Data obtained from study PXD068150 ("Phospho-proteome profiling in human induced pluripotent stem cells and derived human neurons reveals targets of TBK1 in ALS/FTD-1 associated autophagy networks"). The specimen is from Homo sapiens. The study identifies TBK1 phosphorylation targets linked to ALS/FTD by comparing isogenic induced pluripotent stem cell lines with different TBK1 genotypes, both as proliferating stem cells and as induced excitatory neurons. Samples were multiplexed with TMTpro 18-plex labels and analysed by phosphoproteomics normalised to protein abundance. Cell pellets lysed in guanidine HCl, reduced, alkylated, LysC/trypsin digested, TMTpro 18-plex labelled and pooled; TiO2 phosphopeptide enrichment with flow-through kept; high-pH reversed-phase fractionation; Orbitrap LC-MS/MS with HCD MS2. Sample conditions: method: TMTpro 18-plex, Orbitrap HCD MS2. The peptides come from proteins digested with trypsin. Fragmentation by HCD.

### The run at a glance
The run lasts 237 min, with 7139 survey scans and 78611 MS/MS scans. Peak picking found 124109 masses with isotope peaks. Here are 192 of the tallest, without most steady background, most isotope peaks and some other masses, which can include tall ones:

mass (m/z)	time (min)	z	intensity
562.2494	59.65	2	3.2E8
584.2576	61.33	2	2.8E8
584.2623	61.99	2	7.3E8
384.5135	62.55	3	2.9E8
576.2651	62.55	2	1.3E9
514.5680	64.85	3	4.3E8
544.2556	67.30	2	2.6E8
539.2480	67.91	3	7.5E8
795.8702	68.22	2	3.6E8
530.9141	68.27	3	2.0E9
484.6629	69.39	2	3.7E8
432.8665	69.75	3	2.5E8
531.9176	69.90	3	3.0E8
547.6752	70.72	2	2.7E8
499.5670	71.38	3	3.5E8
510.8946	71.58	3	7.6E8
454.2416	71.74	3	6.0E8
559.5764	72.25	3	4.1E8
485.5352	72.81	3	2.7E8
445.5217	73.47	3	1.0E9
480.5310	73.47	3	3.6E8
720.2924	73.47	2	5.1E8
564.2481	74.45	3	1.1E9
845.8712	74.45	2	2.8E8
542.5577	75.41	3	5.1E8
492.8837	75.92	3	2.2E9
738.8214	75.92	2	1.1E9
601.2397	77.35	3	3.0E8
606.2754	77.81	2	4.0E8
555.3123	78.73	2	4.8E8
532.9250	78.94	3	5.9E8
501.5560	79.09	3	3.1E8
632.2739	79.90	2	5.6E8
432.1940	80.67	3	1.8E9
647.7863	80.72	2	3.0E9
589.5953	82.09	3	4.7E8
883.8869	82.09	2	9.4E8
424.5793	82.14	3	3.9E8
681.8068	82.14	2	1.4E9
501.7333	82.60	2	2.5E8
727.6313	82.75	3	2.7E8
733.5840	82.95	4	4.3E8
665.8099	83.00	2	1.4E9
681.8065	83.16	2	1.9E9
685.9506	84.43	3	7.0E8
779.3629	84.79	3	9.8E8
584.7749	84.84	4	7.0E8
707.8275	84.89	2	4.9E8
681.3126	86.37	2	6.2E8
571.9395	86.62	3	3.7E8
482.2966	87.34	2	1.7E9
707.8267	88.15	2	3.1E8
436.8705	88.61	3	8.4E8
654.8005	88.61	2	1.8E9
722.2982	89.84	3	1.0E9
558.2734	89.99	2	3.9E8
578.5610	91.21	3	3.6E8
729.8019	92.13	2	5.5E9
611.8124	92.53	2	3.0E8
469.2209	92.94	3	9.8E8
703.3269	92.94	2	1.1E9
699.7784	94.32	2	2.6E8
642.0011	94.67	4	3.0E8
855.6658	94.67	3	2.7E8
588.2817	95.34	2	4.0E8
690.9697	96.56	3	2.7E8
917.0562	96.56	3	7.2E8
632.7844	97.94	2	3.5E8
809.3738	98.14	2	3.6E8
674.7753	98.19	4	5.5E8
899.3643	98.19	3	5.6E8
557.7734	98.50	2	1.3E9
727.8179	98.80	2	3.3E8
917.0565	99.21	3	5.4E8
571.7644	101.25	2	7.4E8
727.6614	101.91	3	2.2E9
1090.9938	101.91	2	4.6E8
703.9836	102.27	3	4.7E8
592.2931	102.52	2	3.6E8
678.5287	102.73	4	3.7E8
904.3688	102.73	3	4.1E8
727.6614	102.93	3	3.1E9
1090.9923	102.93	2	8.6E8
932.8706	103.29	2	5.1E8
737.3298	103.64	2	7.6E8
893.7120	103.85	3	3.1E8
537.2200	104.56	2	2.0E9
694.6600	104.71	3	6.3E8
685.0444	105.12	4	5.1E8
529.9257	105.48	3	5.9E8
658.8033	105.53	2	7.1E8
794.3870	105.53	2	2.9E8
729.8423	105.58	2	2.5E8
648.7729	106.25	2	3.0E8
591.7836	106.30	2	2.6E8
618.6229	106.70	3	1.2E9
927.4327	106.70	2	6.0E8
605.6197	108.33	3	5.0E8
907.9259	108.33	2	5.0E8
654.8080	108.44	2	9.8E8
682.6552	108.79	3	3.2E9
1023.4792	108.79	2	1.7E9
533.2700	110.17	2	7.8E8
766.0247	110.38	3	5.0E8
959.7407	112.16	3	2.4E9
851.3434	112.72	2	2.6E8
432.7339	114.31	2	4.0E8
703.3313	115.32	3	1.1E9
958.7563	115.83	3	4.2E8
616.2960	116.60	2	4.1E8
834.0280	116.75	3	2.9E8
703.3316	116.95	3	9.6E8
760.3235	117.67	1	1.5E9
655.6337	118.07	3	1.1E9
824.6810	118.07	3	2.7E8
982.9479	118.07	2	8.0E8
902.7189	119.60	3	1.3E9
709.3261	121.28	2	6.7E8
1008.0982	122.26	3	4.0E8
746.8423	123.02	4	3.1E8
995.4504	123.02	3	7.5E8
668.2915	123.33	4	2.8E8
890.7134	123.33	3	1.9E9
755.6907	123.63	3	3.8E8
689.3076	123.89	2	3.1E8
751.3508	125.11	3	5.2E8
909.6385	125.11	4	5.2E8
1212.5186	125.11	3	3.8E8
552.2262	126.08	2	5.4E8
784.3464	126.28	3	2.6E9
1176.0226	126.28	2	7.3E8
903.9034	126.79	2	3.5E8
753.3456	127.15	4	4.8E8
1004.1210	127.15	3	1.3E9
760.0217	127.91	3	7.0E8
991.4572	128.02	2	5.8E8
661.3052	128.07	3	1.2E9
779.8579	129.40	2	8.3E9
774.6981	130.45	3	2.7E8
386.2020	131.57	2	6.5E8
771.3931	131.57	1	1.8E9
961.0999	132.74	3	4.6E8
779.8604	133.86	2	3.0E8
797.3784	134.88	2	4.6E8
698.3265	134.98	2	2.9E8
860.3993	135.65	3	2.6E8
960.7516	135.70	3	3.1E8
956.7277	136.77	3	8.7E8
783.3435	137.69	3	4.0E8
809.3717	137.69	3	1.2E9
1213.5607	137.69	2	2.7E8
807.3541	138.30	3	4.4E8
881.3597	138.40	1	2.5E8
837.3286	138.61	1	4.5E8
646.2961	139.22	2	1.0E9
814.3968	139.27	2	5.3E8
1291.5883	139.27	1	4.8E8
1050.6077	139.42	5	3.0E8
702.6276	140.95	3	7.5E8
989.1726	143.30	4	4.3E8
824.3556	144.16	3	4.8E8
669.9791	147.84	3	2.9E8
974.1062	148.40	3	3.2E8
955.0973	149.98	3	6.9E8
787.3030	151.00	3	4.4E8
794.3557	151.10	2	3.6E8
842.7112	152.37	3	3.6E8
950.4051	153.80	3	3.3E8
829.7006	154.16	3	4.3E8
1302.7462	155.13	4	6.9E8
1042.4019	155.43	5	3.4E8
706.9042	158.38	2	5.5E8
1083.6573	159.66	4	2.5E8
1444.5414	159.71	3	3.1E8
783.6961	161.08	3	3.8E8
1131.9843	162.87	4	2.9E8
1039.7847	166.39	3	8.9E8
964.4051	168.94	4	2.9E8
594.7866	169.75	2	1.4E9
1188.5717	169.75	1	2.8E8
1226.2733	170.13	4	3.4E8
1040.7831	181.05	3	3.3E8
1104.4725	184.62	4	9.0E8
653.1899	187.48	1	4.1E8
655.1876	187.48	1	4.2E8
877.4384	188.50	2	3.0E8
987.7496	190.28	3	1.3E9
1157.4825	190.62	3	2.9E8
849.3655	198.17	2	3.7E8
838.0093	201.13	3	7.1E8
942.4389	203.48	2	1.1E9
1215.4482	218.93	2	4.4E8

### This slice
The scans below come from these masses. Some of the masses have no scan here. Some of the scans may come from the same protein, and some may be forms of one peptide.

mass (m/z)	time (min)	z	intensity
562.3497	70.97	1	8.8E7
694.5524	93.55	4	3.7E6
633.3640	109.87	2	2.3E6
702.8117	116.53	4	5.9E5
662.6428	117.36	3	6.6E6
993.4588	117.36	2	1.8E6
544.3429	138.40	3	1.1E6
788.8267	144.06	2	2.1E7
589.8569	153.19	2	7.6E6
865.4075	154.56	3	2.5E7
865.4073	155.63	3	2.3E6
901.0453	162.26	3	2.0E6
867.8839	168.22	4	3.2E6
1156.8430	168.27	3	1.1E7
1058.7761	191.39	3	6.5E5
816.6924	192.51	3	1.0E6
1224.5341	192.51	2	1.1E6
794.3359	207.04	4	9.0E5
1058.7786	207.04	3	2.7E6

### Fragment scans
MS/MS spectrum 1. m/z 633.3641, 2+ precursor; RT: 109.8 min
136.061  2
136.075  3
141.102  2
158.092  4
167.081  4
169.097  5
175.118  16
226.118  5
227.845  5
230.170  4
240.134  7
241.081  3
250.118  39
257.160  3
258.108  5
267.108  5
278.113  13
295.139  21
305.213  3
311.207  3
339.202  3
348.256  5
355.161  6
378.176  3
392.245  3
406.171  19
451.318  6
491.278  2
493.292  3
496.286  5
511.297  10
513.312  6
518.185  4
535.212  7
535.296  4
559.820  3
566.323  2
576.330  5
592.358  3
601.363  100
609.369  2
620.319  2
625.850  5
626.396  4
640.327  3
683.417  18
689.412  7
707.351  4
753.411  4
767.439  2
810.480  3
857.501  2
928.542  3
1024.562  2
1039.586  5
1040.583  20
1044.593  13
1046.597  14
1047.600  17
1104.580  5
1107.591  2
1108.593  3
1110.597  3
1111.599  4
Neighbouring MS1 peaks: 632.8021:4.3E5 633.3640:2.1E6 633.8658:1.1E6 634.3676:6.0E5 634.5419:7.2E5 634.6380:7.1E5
Annotated peaks: 158.092 is y(1)-NH3; 175.118 is y(1); 257.160 is y(5)++; 305.213 is tag ion; 392.245 is b(1); 493.292 is b(2); 496.286 is y(5)-NH3; 513.312 is y(5); 576.330 is b(3)-CH4SO; 601.363 is parent-CH4SO++; 609.369 is y(6)-NH3; 626.396 is y(6); 640.327 is b(3); 689.412 is b(4)-CH4SO; 753.411 is b(4); 810.480 is y(8)-CH4SO; 857.501 is b(6)-CH4SO; 928.542 is b(7)-CH4SO
Peptide matches:
1. (+304.21)-STM(+15.99)LPAAVR (90%)

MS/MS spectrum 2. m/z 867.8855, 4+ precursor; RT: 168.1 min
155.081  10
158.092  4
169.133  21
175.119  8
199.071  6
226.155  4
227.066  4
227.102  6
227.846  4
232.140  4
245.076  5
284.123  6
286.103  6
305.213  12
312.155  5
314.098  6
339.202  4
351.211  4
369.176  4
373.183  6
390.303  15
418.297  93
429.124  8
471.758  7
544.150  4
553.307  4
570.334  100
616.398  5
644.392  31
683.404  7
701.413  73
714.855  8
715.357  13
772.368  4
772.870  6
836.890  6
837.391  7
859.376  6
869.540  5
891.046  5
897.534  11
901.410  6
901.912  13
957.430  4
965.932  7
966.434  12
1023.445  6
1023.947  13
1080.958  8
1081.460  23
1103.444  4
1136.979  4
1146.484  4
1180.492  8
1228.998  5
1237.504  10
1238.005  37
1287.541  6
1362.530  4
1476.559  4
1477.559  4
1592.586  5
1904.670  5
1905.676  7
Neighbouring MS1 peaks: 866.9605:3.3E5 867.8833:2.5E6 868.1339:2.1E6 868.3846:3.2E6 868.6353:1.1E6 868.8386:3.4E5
Annotated peaks: 155.081 is int GP; 158.092 is y(1)-NH3; 175.119 is y(1); 227.066 is int ED-H2O; 227.102 is int PE; 232.140 is y(2); 245.076 is int ED; 284.123 is int PEG; 305.213 is tag ion; 312.155 is int PVD; 339.202 is int PLQ; 369.176 is int GPVD; 373.183 is int DRT; 390.303 is a(1); 418.297 is b(1); 471.758 is y(8)++; 553.307 is y(5)-NH3; 570.334 is y(5); 616.398 is a(3); 644.392 is b(3); 683.404 is b(4)-H2O; 701.413 is b(4); 714.855 is y(12)++; 715.357 is y(12)++ 13C; 772.368 is y(13)++; 772.870 is y(13)++ 13C; 836.890 is y(14)++; 837.391 is y(14)++ 13C; 869.540 is a(6); 897.534 is b(6); 901.410 is y(15)++; 901.912 is y(15)++ 13C; 965.932 is y(16)++; 966.434 is y(16)++ 13C; 1023.445 is y(17)++; 1023.947 is y(17)++ 13C; 1080.958 is y(18)++; 1237.504 is y(21)-H3PO4++
Peptide matches:
1. (+304.21)-LPEGPVDS(+79.97)EDDEEEDEEIDRTDPLQGR (99%)

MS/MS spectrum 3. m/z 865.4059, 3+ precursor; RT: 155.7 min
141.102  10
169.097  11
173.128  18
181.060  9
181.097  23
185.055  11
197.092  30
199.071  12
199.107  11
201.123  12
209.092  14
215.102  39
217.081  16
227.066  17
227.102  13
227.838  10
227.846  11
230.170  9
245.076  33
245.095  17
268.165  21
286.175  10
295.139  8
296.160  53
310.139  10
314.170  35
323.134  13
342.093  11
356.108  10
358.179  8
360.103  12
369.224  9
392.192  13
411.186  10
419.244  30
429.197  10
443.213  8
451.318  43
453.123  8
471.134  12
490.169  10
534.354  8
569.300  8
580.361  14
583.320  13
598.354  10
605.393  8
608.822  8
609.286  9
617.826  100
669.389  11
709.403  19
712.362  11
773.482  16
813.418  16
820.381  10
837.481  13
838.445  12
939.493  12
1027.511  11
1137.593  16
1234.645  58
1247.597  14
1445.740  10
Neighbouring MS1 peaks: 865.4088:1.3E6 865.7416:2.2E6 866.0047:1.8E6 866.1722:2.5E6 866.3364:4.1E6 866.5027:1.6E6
Annotated peaks: 173.128 is int TV-CO; 181.097 is int TP-H2O; 197.092 is b(2)-H2O; 199.107 is int TP; 201.123 is int TV; 209.092 is int EP-H2O; 215.102 is b(2); 227.102 is int EP; 286.175 is a(3); 296.160 is b(3)-H2O; 314.170 is b(3); 429.197 is int PETT; 443.213 is b(4); 451.318 is y(1); 490.169 is int PT(+79.97)PN; 569.300 is y(7)++; 580.361 is y(2); 608.822 is y(8)-H2O++; 617.826 is y(8)++; 709.403 is y(3); 813.418 is y(12)-H3PO4++; 838.445 is y(4); 939.493 is y(5); 1027.511 is y(16)-H3PO4++; 1137.593 is y(7); 1234.645 is y(8); 1445.740 is y(10)
Peptide matches:
1. (+42.01)-ATVEPETTPT(+79.97)PNPPTTEEEK(+304.21) (85%)
2. (+42.01)-ATVEPETT(+79.97)PTPNPPTTEEEK(+304.21) (10%)
These differ only in where the modification sits.

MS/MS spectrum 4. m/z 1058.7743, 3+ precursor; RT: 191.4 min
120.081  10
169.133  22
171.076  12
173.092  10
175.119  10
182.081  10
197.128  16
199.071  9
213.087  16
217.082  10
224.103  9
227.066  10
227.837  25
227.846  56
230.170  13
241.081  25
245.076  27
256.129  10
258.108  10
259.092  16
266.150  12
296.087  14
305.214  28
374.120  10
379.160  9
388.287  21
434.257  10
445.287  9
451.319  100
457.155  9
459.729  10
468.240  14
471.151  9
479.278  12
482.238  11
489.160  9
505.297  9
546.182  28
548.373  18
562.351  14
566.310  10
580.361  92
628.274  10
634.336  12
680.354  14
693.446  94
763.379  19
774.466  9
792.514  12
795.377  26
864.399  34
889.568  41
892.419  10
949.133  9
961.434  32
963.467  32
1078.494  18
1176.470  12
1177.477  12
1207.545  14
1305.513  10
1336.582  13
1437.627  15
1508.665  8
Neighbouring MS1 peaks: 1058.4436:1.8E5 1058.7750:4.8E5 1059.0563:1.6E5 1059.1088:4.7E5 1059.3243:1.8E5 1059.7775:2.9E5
Annotated peaks: 169.133 is int PV-CO; 173.092 is int TA; 197.128 is int PV; 199.071 is int DT-H2O; 217.082 is int DT; 227.066 is int DE-H2O; 241.081 is int EE-H2O; 245.076 is int DE; 259.092 is int EE; 305.214 is tag ion; 374.120 is int DEE; 445.287 is y(5)++; 451.319 is y(1); 479.278 is b(2); 562.351 is y(2)-H2O; 566.310 is b(3); 580.361 is y(2); 680.354 is b(4); 693.446 is y(3); 792.514 is y(4); 795.377 is b(5); 864.399 is b(6)-H3PO4; 889.568 is y(5); 963.467 is b(7)-H3PO4; 1078.494 is b(8)-H3PO4; 1176.470 is b(8); 1177.477 is b(8) 13C; 1207.545 is b(9)-H3PO4; 1305.513 is b(9); 1336.582 is b(10)-H3PO4; 1437.627 is b(11)-H3PO4; 1508.665 is b(12)-H3PO4
Peptide matches:
1. (+304.21)-SSSNDS(+79.97)VDEETAES(+79.97)DTS(+79.97)PVLEK(+304.21) (50%)
2. (+304.21)-SSSNDS(+79.97)VDEETAESDT(+79.97)S(+79.97)PVLEK(+304.21) (35%)
3. (+304.21)-SSSNDS(+79.97)VDEETAES(+79.97)DT(+79.97)SPVLEK(+304.21) (10%)
These differ only in where the modification sits.

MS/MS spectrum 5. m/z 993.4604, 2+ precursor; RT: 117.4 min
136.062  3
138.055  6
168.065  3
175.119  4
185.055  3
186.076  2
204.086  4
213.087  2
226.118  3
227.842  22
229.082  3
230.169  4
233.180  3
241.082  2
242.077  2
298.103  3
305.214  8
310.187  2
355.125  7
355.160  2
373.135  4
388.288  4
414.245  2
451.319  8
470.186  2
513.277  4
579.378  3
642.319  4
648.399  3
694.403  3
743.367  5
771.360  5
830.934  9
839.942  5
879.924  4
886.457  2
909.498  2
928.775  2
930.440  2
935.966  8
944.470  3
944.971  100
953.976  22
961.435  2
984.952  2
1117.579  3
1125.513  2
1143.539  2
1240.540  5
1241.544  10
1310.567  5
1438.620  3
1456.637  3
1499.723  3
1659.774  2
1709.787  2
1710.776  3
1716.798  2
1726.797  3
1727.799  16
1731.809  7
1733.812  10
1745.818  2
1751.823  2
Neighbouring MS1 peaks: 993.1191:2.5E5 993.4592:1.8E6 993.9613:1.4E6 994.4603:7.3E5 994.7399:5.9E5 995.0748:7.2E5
Annotated peaks: 229.082 is b(2); 298.103 is b(3)-H2O; 305.214 is tag ion; 355.125 is b(4)-H2O; 373.135 is b(4); 451.319 is y(1); 579.378 is y(2); 642.319 is b(6); 648.399 is y(3)-H3PO4; 743.367 is a(7); 771.360 is b(7); 944.470 is parent-H3PO4++; 984.952 is parent-NH3++; 1117.579 is y(7)-H3PO4; 1125.513 is b(10); 1240.540 is b(11)
Peptide matches:
1. (+42.01)-ADSGLREPQEDS(+79.97)QK(+304.21) (90%)

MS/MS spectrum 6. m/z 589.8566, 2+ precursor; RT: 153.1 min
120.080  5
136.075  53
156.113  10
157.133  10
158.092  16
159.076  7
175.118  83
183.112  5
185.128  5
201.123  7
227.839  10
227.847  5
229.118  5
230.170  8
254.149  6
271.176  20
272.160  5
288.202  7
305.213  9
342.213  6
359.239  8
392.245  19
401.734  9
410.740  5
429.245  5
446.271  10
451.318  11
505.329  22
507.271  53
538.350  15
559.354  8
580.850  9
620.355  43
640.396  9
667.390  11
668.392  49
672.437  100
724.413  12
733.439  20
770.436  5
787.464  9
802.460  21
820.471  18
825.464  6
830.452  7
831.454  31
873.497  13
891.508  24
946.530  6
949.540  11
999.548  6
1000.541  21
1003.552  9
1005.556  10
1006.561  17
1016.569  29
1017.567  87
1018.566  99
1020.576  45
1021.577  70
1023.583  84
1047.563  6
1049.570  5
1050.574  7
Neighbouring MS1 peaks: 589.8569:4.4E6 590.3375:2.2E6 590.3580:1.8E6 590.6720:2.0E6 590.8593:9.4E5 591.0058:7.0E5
Annotated peaks: 158.092 is y(1)-NH3; 175.118 is y(1); 254.149 is int LSA-H2O; 271.176 is y(2)-NH3; 272.160 is int LSA; 288.202 is y(2); 305.213 is tag ion; 342.213 is y(3)-NH3; 359.239 is y(3); 392.245 is b(1); 429.245 is y(4)-NH3; 446.271 is y(4); 507.271 is b(2); 559.354 is y(5); 580.850 is parent-H2O++; 620.355 is b(3); 672.437 is y(6); 733.439 is b(4); 770.436 is y(7)-NH3; 787.464 is y(7); 802.460 is b(5)-H2O; 820.471 is b(5); 873.497 is b(6)-H2O; 891.508 is b(6)
Peptide matches:
1. (+304.21)-SDLLSAIR (99%)
Looks chimeric with: (+304.21)-SIYYITGESK(+304.21), 3+, precursor 590.34. Ions: 451.318 is y(1); 505.329 is b(2); 538.350 is y(2); 667.390 is y(3); 668.392 is b(3); 724.413 is y(4); 825.464 is y(5); 831.454 is b(4)

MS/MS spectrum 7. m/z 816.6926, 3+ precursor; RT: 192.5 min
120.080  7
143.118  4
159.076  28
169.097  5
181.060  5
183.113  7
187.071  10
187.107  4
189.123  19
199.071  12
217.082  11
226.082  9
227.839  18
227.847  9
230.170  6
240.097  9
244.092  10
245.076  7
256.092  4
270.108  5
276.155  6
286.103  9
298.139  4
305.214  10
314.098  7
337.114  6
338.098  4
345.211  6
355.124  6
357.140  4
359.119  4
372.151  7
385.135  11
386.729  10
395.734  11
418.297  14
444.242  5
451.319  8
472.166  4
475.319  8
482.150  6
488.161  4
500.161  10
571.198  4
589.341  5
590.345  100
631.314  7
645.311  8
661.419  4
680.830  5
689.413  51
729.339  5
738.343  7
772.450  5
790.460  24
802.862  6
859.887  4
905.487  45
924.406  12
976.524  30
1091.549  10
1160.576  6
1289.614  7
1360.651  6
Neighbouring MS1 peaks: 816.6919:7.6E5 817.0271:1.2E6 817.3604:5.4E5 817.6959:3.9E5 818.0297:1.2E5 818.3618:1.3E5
Annotated peaks: 159.076 is int SA; 169.097 is int VS-H2O; 187.071 is int DA; 187.107 is int VS; 189.123 is y(2); 199.071 is int TD-H2O; 217.082 is int TD; 226.082 is int EN-H2O; 244.092 is int EN; 245.076 is int DE; 276.155 is y(3); 305.214 is tag ion; 359.119 is int DEN; 372.151 is int NEQ; 418.297 is b(1); 475.319 is b(2); 488.161 is int DENE; 590.345 is b(3); 661.419 is a(4); 689.413 is b(4); 729.339 is y(7)-NH3; 772.450 is b(5)-H2O; 790.460 is b(5); 905.487 is b(6); 976.524 is b(7); 1091.549 is b(8); 1160.576 is b(9)-H3PO4; 1289.614 is b(10)-H3PO4; 1360.651 is b(11)-H3PO4
Peptide matches:
1. (+304.21)-LGDVTDADS(+79.97)EADENEQVSAV (99%)

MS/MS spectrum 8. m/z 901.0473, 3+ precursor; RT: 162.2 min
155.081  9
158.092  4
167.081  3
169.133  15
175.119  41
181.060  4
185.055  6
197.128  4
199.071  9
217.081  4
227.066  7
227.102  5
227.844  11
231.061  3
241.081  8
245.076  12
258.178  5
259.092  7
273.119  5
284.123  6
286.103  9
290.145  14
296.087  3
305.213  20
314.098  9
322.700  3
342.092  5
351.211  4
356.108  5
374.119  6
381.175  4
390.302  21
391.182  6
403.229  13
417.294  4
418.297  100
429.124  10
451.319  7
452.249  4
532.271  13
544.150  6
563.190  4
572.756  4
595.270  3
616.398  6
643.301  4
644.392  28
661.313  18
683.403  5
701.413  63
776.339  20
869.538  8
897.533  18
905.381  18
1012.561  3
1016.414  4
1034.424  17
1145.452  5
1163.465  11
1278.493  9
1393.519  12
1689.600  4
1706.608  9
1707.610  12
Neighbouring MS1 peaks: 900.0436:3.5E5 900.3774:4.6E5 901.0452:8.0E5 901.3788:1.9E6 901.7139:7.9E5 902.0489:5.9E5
Compared with scan 2, this peptide measures about 767.39 Da lighter. Recurring here: scan 2's b(1), b(3), b(4), b(6) and y(1).
Annotated peaks: 155.081 is int GP; 158.092 is y(1)-NH3; 169.133 is int PV-CO; 175.119 is y(1); 197.128 is int PV; 217.081 is int ED-CO; 227.066 is int ED-H2O; 227.102 is int PE; 231.061 is int DD; 241.081 is int EE-H2O; 245.076 is int ED; 259.092 is int EE; 273.119 is y(2)-NH3; 284.123 is int PEG; 290.145 is y(2); 305.213 is tag ion; 356.108 is int DEE-H2O; 374.119 is int DEE; 381.175 is int PEGP; 390.302 is a(1); 403.229 is y(3); 418.297 is b(1); 532.271 is y(4); 595.270 is int PEGPVD; 616.398 is a(3); 643.301 is y(5)-H2O; 644.392 is b(3); 661.313 is y(5); 683.403 is b(4)-H2O; 701.413 is b(4); 776.339 is y(6); 869.538 is a(6); 897.533 is b(6); 905.381 is y(7); 1012.561 is b(7); 1016.414 is y(8)-H2O; 1034.424 is y(8); 1145.452 is y(9)-H2O; 1163.465 is y(9); 1278.493 is y(10); 1393.519 is y(11); 1706.608 is y(14)-H3PO4; 1707.610 is y(14)-H3PO4 13C
Peptide matches:
1. (+304.21)-LPEGPVDS(+79.97)EDDEEEDEEIDR (99%)

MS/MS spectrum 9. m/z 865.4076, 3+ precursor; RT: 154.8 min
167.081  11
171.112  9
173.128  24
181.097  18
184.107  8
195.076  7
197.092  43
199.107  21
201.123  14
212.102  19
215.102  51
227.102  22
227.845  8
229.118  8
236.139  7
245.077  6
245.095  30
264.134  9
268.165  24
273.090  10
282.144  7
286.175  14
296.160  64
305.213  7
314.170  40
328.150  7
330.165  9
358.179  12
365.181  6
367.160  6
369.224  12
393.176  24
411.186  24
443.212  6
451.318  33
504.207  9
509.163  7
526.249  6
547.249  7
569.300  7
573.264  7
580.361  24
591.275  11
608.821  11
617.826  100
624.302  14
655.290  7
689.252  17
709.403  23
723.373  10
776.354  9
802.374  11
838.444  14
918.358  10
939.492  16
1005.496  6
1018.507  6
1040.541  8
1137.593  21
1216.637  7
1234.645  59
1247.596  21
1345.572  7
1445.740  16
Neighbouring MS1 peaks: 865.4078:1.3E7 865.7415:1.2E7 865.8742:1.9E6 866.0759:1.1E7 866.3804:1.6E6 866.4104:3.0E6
Same precursor as scan 3. A modification may sit on another residue here, which would move the fragments between the two sites. Recurring here: that scan's y(3), y(4), y(5), y(7), y(7)++, y(8), y(8)++ and y(10).
Annotated peaks: 171.112 is int PT-CO; 173.128 is int TV-CO; 181.097 is int PT-H2O; 184.107 is int PN-CO; 197.092 is b(2)-H2O; 199.107 is int PT; 201.123 is int TV; 212.102 is int PN; 215.102 is b(2); 227.102 is int EP; 229.118 is int VE; 286.175 is a(3); 296.160 is b(3)-H2O; 305.213 is tag ion; 314.170 is b(3); 328.150 is int PET; 330.165 is int TVE; 443.212 is b(4); 451.318 is y(1); 509.163 is int PETT(+79.97); 526.249 is int PPTTE; 569.300 is y(7)++; 580.361 is y(2); 608.821 is y(8)-H2O++; 617.826 is y(8)++; 655.290 is int PPTTEE; 709.403 is y(3); 723.373 is y(10)++; 838.444 is y(4); 939.492 is y(5); 1040.541 is y(6); 1137.593 is y(7); 1216.637 is y(8)-H2O; 1234.645 is y(8); 1445.740 is y(10)
Peptide matches:
1. (+42.01)-ATVEPETT(+79.97)PTPNPPTTEEEK(+304.21) (60%)
2. (+42.01)-ATVEPETTPT(+79.97)PNPPTTEEEK(+304.21) (20%)
3. (+42.01)-ATVEPET(+79.97)TPTPNPPTTEEEK(+304.21) (15%)
These differ only in where the modification sits.

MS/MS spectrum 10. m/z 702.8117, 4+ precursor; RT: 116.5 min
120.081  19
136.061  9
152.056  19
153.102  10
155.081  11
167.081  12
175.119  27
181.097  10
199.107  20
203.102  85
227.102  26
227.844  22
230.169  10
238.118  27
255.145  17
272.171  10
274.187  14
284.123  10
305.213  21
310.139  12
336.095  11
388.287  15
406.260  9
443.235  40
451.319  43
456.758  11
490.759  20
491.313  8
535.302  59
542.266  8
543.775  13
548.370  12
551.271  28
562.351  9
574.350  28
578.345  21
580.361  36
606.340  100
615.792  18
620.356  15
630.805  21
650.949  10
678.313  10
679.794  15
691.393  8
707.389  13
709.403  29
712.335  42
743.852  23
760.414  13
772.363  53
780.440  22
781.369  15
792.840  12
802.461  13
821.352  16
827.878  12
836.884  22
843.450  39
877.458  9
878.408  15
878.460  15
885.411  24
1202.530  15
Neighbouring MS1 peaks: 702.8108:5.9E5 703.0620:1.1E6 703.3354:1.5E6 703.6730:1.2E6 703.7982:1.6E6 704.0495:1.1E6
Annotated peaks: 155.081 is int PG; 175.119 is y(1); 199.107 is int PE-CO; 227.102 is int PE; 255.145 is y(2)-NH3; 272.171 is y(2); 284.123 is int PEG; 305.213 is tag ion; 336.095 is int PGT(+79.97); 406.260 is b(1); 443.235 is y(4); 535.302 is b(2); 578.345 is a(3); 606.340 is b(3); 630.805 is y(12)-H3PO4++; 678.313 is parent-H3PO4++++; 679.794 is y(12)++; 712.335 is y(7); 743.852 is y(14)-H3PO4++; 760.414 is b(5); 772.363 is y(15)-H3PO4++; 792.840 is y(14)++; 821.352 is y(15)++; 836.884 is y(16)-H3PO4++; 843.450 is b(6)-H3PO4; 878.408 is y(9)-H3PO4; 885.411 is y(17)-H3PO4++
Peptide matches:
1. (+304.21)-TEAPGT(+79.97)PEGPEPERPS(+79.97)PGDGNPR (99%)

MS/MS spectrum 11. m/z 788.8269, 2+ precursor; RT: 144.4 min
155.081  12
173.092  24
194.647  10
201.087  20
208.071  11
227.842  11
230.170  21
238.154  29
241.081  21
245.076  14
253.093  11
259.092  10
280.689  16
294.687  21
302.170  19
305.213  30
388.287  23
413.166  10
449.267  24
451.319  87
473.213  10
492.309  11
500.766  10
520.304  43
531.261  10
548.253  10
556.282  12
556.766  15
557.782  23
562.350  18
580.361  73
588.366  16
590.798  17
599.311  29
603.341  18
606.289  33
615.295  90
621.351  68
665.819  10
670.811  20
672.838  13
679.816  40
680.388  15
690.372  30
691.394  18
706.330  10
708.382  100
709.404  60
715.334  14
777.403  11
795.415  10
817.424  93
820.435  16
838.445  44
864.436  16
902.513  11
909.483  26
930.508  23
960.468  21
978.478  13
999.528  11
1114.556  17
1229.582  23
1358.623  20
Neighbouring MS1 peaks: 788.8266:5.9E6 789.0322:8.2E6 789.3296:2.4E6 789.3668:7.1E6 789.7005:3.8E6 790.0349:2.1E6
Annotated peaks: 302.170 is y(3)-H3PO4; 305.213 is tag ion; 449.267 is b(2); 492.309 is a(3); 520.304 is b(3); 603.341 is b(4)-H2O; 621.351 is b(4); 680.388 is a(5); 690.372 is b(5)-H2O; 708.382 is b(5); 777.403 is b(6)-H2O; 795.415 is b(6); 864.436 is b(7)-H3PO4; 978.478 is b(8)-H3PO4
Peptide matches:
1. (+304.21)-GSATSSS(+79.97)NTS(+79.97)LT (65%)
2. (+304.21)-GSATSSS(+79.97)NT(+79.97)SLT (15%)
3. (+304.21)-GSATSSS(+79.97)NTSLT(+79.97) (10%)
These differ only in where the modification sits.

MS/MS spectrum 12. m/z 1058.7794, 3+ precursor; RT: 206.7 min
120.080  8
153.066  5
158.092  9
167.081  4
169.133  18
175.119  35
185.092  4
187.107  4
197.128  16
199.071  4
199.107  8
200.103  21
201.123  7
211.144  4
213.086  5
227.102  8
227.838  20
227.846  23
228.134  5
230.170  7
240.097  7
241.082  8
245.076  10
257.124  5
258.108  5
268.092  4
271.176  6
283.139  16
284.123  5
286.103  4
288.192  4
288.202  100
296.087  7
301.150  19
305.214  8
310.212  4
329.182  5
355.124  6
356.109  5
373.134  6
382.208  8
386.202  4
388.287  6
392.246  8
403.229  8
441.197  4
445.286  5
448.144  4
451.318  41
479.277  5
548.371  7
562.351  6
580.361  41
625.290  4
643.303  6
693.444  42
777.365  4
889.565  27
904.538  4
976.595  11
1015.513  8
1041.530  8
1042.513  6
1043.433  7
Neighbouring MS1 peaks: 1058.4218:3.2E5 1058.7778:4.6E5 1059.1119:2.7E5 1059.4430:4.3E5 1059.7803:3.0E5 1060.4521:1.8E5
Annotated peaks: 305.214 is tag ion; 310.212 is int PVL; 392.246 is b(1); 445.286 is y(5)++; 451.318 is y(1); 479.277 is b(2); 562.351 is y(2)-H2O; 580.361 is y(2); 693.444 is y(3); 777.365 is b(5)-H3PO4; 889.565 is y(5); 976.595 is y(6); 1043.433 is b(7)-H3PO4
Peptide matches:
1. (+304.21)-SSS(+79.97)NDS(+79.97)VDEETAES(+79.97)DTSPVLEK(+304.21) (35%)
2. (+304.21)-SSS(+79.97)NDS(+79.97)VDEET(+79.97)AESDTSPVLEK(+304.21) (15%)
3. (+304.21)-SSS(+79.97)NDS(+79.97)VDEETAESDT(+79.97)SPVLEK(+304.21) (15%)
These differ only in where the modification sits.

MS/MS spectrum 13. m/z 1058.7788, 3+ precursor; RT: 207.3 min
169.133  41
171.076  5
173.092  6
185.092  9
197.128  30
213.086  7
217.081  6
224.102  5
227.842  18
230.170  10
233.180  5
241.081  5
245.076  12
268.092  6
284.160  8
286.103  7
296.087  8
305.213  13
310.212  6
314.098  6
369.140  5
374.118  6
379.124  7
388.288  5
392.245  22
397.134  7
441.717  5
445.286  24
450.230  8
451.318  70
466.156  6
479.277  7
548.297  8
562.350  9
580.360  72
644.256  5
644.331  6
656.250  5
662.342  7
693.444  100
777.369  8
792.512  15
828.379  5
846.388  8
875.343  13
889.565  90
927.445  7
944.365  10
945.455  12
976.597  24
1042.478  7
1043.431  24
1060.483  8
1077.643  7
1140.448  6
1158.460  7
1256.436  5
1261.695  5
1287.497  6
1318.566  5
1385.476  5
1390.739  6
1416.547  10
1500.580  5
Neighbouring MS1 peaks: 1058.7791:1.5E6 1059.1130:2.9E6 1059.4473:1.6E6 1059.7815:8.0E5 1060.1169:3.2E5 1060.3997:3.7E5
Annotated peaks: 169.133 is int PV-CO; 173.092 is int TA; 185.092 is int SP; 197.128 is int PV; 217.081 is int DT; 245.076 is int DE; 284.160 is int SPV; 305.213 is tag ion; 310.212 is int PVL; 374.118 is int DEE; 392.245 is b(1); 445.286 is y(5)++; 451.318 is y(1); 479.277 is b(2); 548.297 is b(3)-H3PO4; 562.350 is y(2)-H2O; 580.360 is y(2); 662.342 is b(4)-H3PO4; 693.444 is y(3); 777.369 is b(5)-H3PO4; 792.512 is y(4); 875.343 is b(5); 889.565 is y(5); 944.365 is b(6)-H3PO4; 976.597 is y(6); 1043.431 is b(7)-H3PO4; 1077.643 is y(7); 1158.460 is b(8)-H3PO4; 1256.436 is b(8); 1261.695 is y(9)-H3PO4; 1287.497 is b(9)-H3PO4; 1385.476 is b(9); 1390.739 is y(10)-H3PO4; 1416.547 is b(10)-H3PO4
Peptide matches:
1. (+304.21)-SSS(+79.97)NDS(+79.97)VDEETAES(+79.97)DTSPVLEK(+304.21) (85%)
2. (+304.21)-SSS(+79.97)NDS(+79.97)VDEET(+79.97)AESDTSPVLEK(+304.21) (5%)
These differ only in where the modification sits.

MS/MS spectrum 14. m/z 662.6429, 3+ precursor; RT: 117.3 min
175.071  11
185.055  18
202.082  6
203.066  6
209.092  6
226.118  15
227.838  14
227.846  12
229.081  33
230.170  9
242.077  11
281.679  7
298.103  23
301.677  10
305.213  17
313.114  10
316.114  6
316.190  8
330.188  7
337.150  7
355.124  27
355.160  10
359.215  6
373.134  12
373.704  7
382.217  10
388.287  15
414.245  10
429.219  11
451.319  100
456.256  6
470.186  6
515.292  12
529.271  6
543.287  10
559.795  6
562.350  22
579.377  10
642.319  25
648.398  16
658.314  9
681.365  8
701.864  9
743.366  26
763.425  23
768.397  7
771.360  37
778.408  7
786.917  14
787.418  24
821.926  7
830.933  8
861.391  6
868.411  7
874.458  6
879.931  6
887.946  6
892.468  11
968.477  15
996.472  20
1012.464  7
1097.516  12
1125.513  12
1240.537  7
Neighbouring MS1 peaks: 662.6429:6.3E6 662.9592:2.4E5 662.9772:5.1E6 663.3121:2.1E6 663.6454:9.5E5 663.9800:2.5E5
Same neutral mass as scan 5, at another charge and at about the same time. The peaks in common include that scan's b(2), b(4), b(6), b(7), b(10), b(11), y(1) and y(2).
Annotated peaks: 175.071 is int DS-CO; 185.055 is int DS-H2O; 203.066 is int DS; 226.118 is int PQ; 229.081 is b(2); 281.679 is y(2)-NH3++; 298.103 is b(3)-H2O; 305.213 is tag ion; 316.114 is b(3); 337.150 is int EPQ-H2O; 355.124 is b(4)-H2O; 355.160 is int EPQ; 373.134 is b(4); 382.217 is y(4)-H3PO4++; 414.245 is int SGLR; 451.319 is y(1); 456.256 is int GLRE; 470.186 is int PQED; 562.350 is y(2)-NH3; 579.377 is y(2); 642.319 is b(6); 648.398 is y(3)-H3PO4; 701.864 is y(9)-H3PO4++; 743.366 is a(7); 763.425 is y(4)-H3PO4; 771.360 is b(7); 786.917 is y(11)-H3PO4++; 787.418 is y(11)-H3PO4++ 13C; 868.411 is b(8); 887.946 is y(13)-H3PO4++; 892.468 is y(5)-H3PO4; 968.477 is a(9); 996.472 is b(9); 1097.516 is a(10); 1125.513 is b(10); 1240.537 is b(11)
Peptide matches:
1. (+42.01)-ADSGLREPQEDS(+79.97)QK(+304.21) (99%)

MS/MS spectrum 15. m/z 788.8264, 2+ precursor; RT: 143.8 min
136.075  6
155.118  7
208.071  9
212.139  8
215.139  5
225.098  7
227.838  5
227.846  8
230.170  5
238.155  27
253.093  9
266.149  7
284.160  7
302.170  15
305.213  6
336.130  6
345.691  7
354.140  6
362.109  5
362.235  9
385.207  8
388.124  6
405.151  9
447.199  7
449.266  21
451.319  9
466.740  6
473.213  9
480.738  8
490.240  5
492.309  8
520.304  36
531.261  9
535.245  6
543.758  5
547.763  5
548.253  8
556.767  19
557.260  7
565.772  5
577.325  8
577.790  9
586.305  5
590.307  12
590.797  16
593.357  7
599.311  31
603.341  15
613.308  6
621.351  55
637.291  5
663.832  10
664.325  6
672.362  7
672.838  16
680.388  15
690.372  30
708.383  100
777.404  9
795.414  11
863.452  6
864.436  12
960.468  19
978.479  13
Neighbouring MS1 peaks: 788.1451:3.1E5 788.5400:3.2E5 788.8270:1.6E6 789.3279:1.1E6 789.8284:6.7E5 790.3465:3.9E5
Annotated peaks: 215.139 is y(2)-H2O; 302.170 is y(3)-H3PO4; 305.213 is tag ion; 362.235 is b(1); 449.266 is b(2); 492.309 is a(3); 520.304 is b(3); 593.357 is a(4); 603.341 is b(4)-H2O; 621.351 is b(4); 680.388 is a(5); 690.372 is b(5)-H2O; 708.383 is b(5); 777.404 is b(6)-H2O; 795.414 is b(6); 864.436 is b(7)-H3PO4; 978.479 is b(8)-H3PO4
Peptide matches:
1. (+304.21)-GSATSSS(+79.97)NTS(+79.97)LT (65%)
2. (+304.21)-GSATSSS(+79.97)NT(+79.97)SLT (15%)
3. (+304.21)-GSATSSS(+79.97)NTSLT(+79.97) (10%)
These differ only in where the modification sits.

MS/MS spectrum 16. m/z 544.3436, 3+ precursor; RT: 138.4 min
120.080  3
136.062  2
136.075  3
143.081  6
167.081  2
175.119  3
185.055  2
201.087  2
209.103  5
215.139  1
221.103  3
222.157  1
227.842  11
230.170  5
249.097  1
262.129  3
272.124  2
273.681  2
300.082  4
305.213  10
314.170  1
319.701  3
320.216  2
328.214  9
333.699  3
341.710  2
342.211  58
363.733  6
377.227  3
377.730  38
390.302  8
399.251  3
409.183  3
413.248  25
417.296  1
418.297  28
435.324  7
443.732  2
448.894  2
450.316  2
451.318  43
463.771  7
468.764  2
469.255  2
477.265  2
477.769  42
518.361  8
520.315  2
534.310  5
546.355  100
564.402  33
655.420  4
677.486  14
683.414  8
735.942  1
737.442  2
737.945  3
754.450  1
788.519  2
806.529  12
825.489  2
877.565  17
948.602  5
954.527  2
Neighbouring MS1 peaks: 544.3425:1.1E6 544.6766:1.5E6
Annotated peaks: 143.081 is int AA; 201.087 is int AE; 209.103 is int HA; 272.124 is int AAE; 305.213 is tag ion; 314.170 is int AEL; 333.699 is b(3)-NH3++; 342.211 is b(3)++; 377.730 is b(4)++; 390.302 is a(1); 409.183 is int HAAE; 413.248 is b(5)++; 418.297 is b(1); 451.318 is y(1); 468.764 is b(6)-H2O++; 469.255 is b(6)-NH3++; 477.769 is b(6)++; 518.361 is a(2); 534.310 is b(7)++; 546.355 is b(2); 564.402 is y(2); 655.420 is a(3); 677.486 is y(3); 683.414 is b(3); 754.450 is b(4); 788.519 is y(4)-H2O; 806.529 is y(4); 825.489 is b(5); 877.565 is y(5); 948.602 is y(6); 954.527 is b(6)
Peptide matches:
1. (+304.21)-LQHAAELIK(+304.21) (99%)

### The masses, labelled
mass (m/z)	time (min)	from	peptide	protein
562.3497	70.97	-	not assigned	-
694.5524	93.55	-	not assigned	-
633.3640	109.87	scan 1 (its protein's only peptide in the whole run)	(+304.21)-STM(+15.99)LPAAVR	SEC24D (rests on one peptide)
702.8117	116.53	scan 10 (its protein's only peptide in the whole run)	(+304.21)-TEAPGT(+79.97)PEGPEPERPS(+79.97)PGDGNPR	SLC12A7 (rests on one peptide)
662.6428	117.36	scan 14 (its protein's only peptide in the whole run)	(+42.01)-ADSGLREPQEDS(+79.97)QK(+304.21)	TOR1AIP2 (rests on one peptide)
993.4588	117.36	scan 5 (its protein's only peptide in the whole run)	(+42.01)-ADSGLREPQEDS(+79.97)QK(+304.21)	TOR1AIP2 (rests on one peptide)
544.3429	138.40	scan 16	(+304.21)-LQHAAELIK(+304.21)	PDCD6IP
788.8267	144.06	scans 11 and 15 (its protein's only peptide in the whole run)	(+304.21)-GSATSSS(+79.97)NTS(+79.97)LT (site uncertain)	FSD1 (rests on one peptide)
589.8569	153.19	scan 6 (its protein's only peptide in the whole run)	(+304.21)-SDLLSAIR	WASF2 (rests on one peptide)
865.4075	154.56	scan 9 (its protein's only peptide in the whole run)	(+42.01)-ATVEPETT(+79.97)PTPNPPTTEEEK(+304.21) (site uncertain)	EIF4E (rests on one peptide)
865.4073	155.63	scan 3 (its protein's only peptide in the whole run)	(+42.01)-ATVEPETTPT(+79.97)PNPPTTEEEK(+304.21) (site uncertain)	EIF4E (rests on one peptide)
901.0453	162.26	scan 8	(+304.21)-LPEGPVDS(+79.97)EDDEEEDEEIDR	RAPGEF6
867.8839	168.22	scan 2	(+304.21)-LPEGPVDS(+79.97)EDDEEEDEEIDRTDPLQGR	RAPGEF6
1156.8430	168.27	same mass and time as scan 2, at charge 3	(+304.21)-LPEGPVDS(+79.97)EDDEEEDEEIDRTDPLQGR	RAPGEF6
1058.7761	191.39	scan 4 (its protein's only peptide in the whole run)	(+304.21)-SSSNDS(+79.97)VDEETAES(+79.97)DTS(+79.97)PVLEK(+304.21) (site uncertain)	SCAF11 (rests on one peptide)
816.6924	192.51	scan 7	(+304.21)-LGDVTDADS(+79.97)EADENEQVSAV	RAPGEF6
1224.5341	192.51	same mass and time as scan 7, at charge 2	(+304.21)-LGDVTDADS(+79.97)EADENEQVSAV	RAPGEF6
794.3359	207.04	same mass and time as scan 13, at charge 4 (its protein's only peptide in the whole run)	(+304.21)-SSS(+79.97)NDS(+79.97)VDEETAES(+79.97)DTSPVLEK(+304.21) (site uncertain)	SCAF11 (rests on one peptide)
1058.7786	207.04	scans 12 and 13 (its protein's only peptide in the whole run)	(+304.21)-SSS(+79.97)NDS(+79.97)VDEETAES(+79.97)DTSPVLEK(+304.21) (site uncertain)	SCAF11 (rests on one peptide)

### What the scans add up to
- Scans 2, 7 and 8: 3 peptides of Rap guanine nucleotide exchange factor 6 (RAPGEF6, Q8TEU7). These scans cover residues 223-249 and 1582-1601 of its 1601 residues.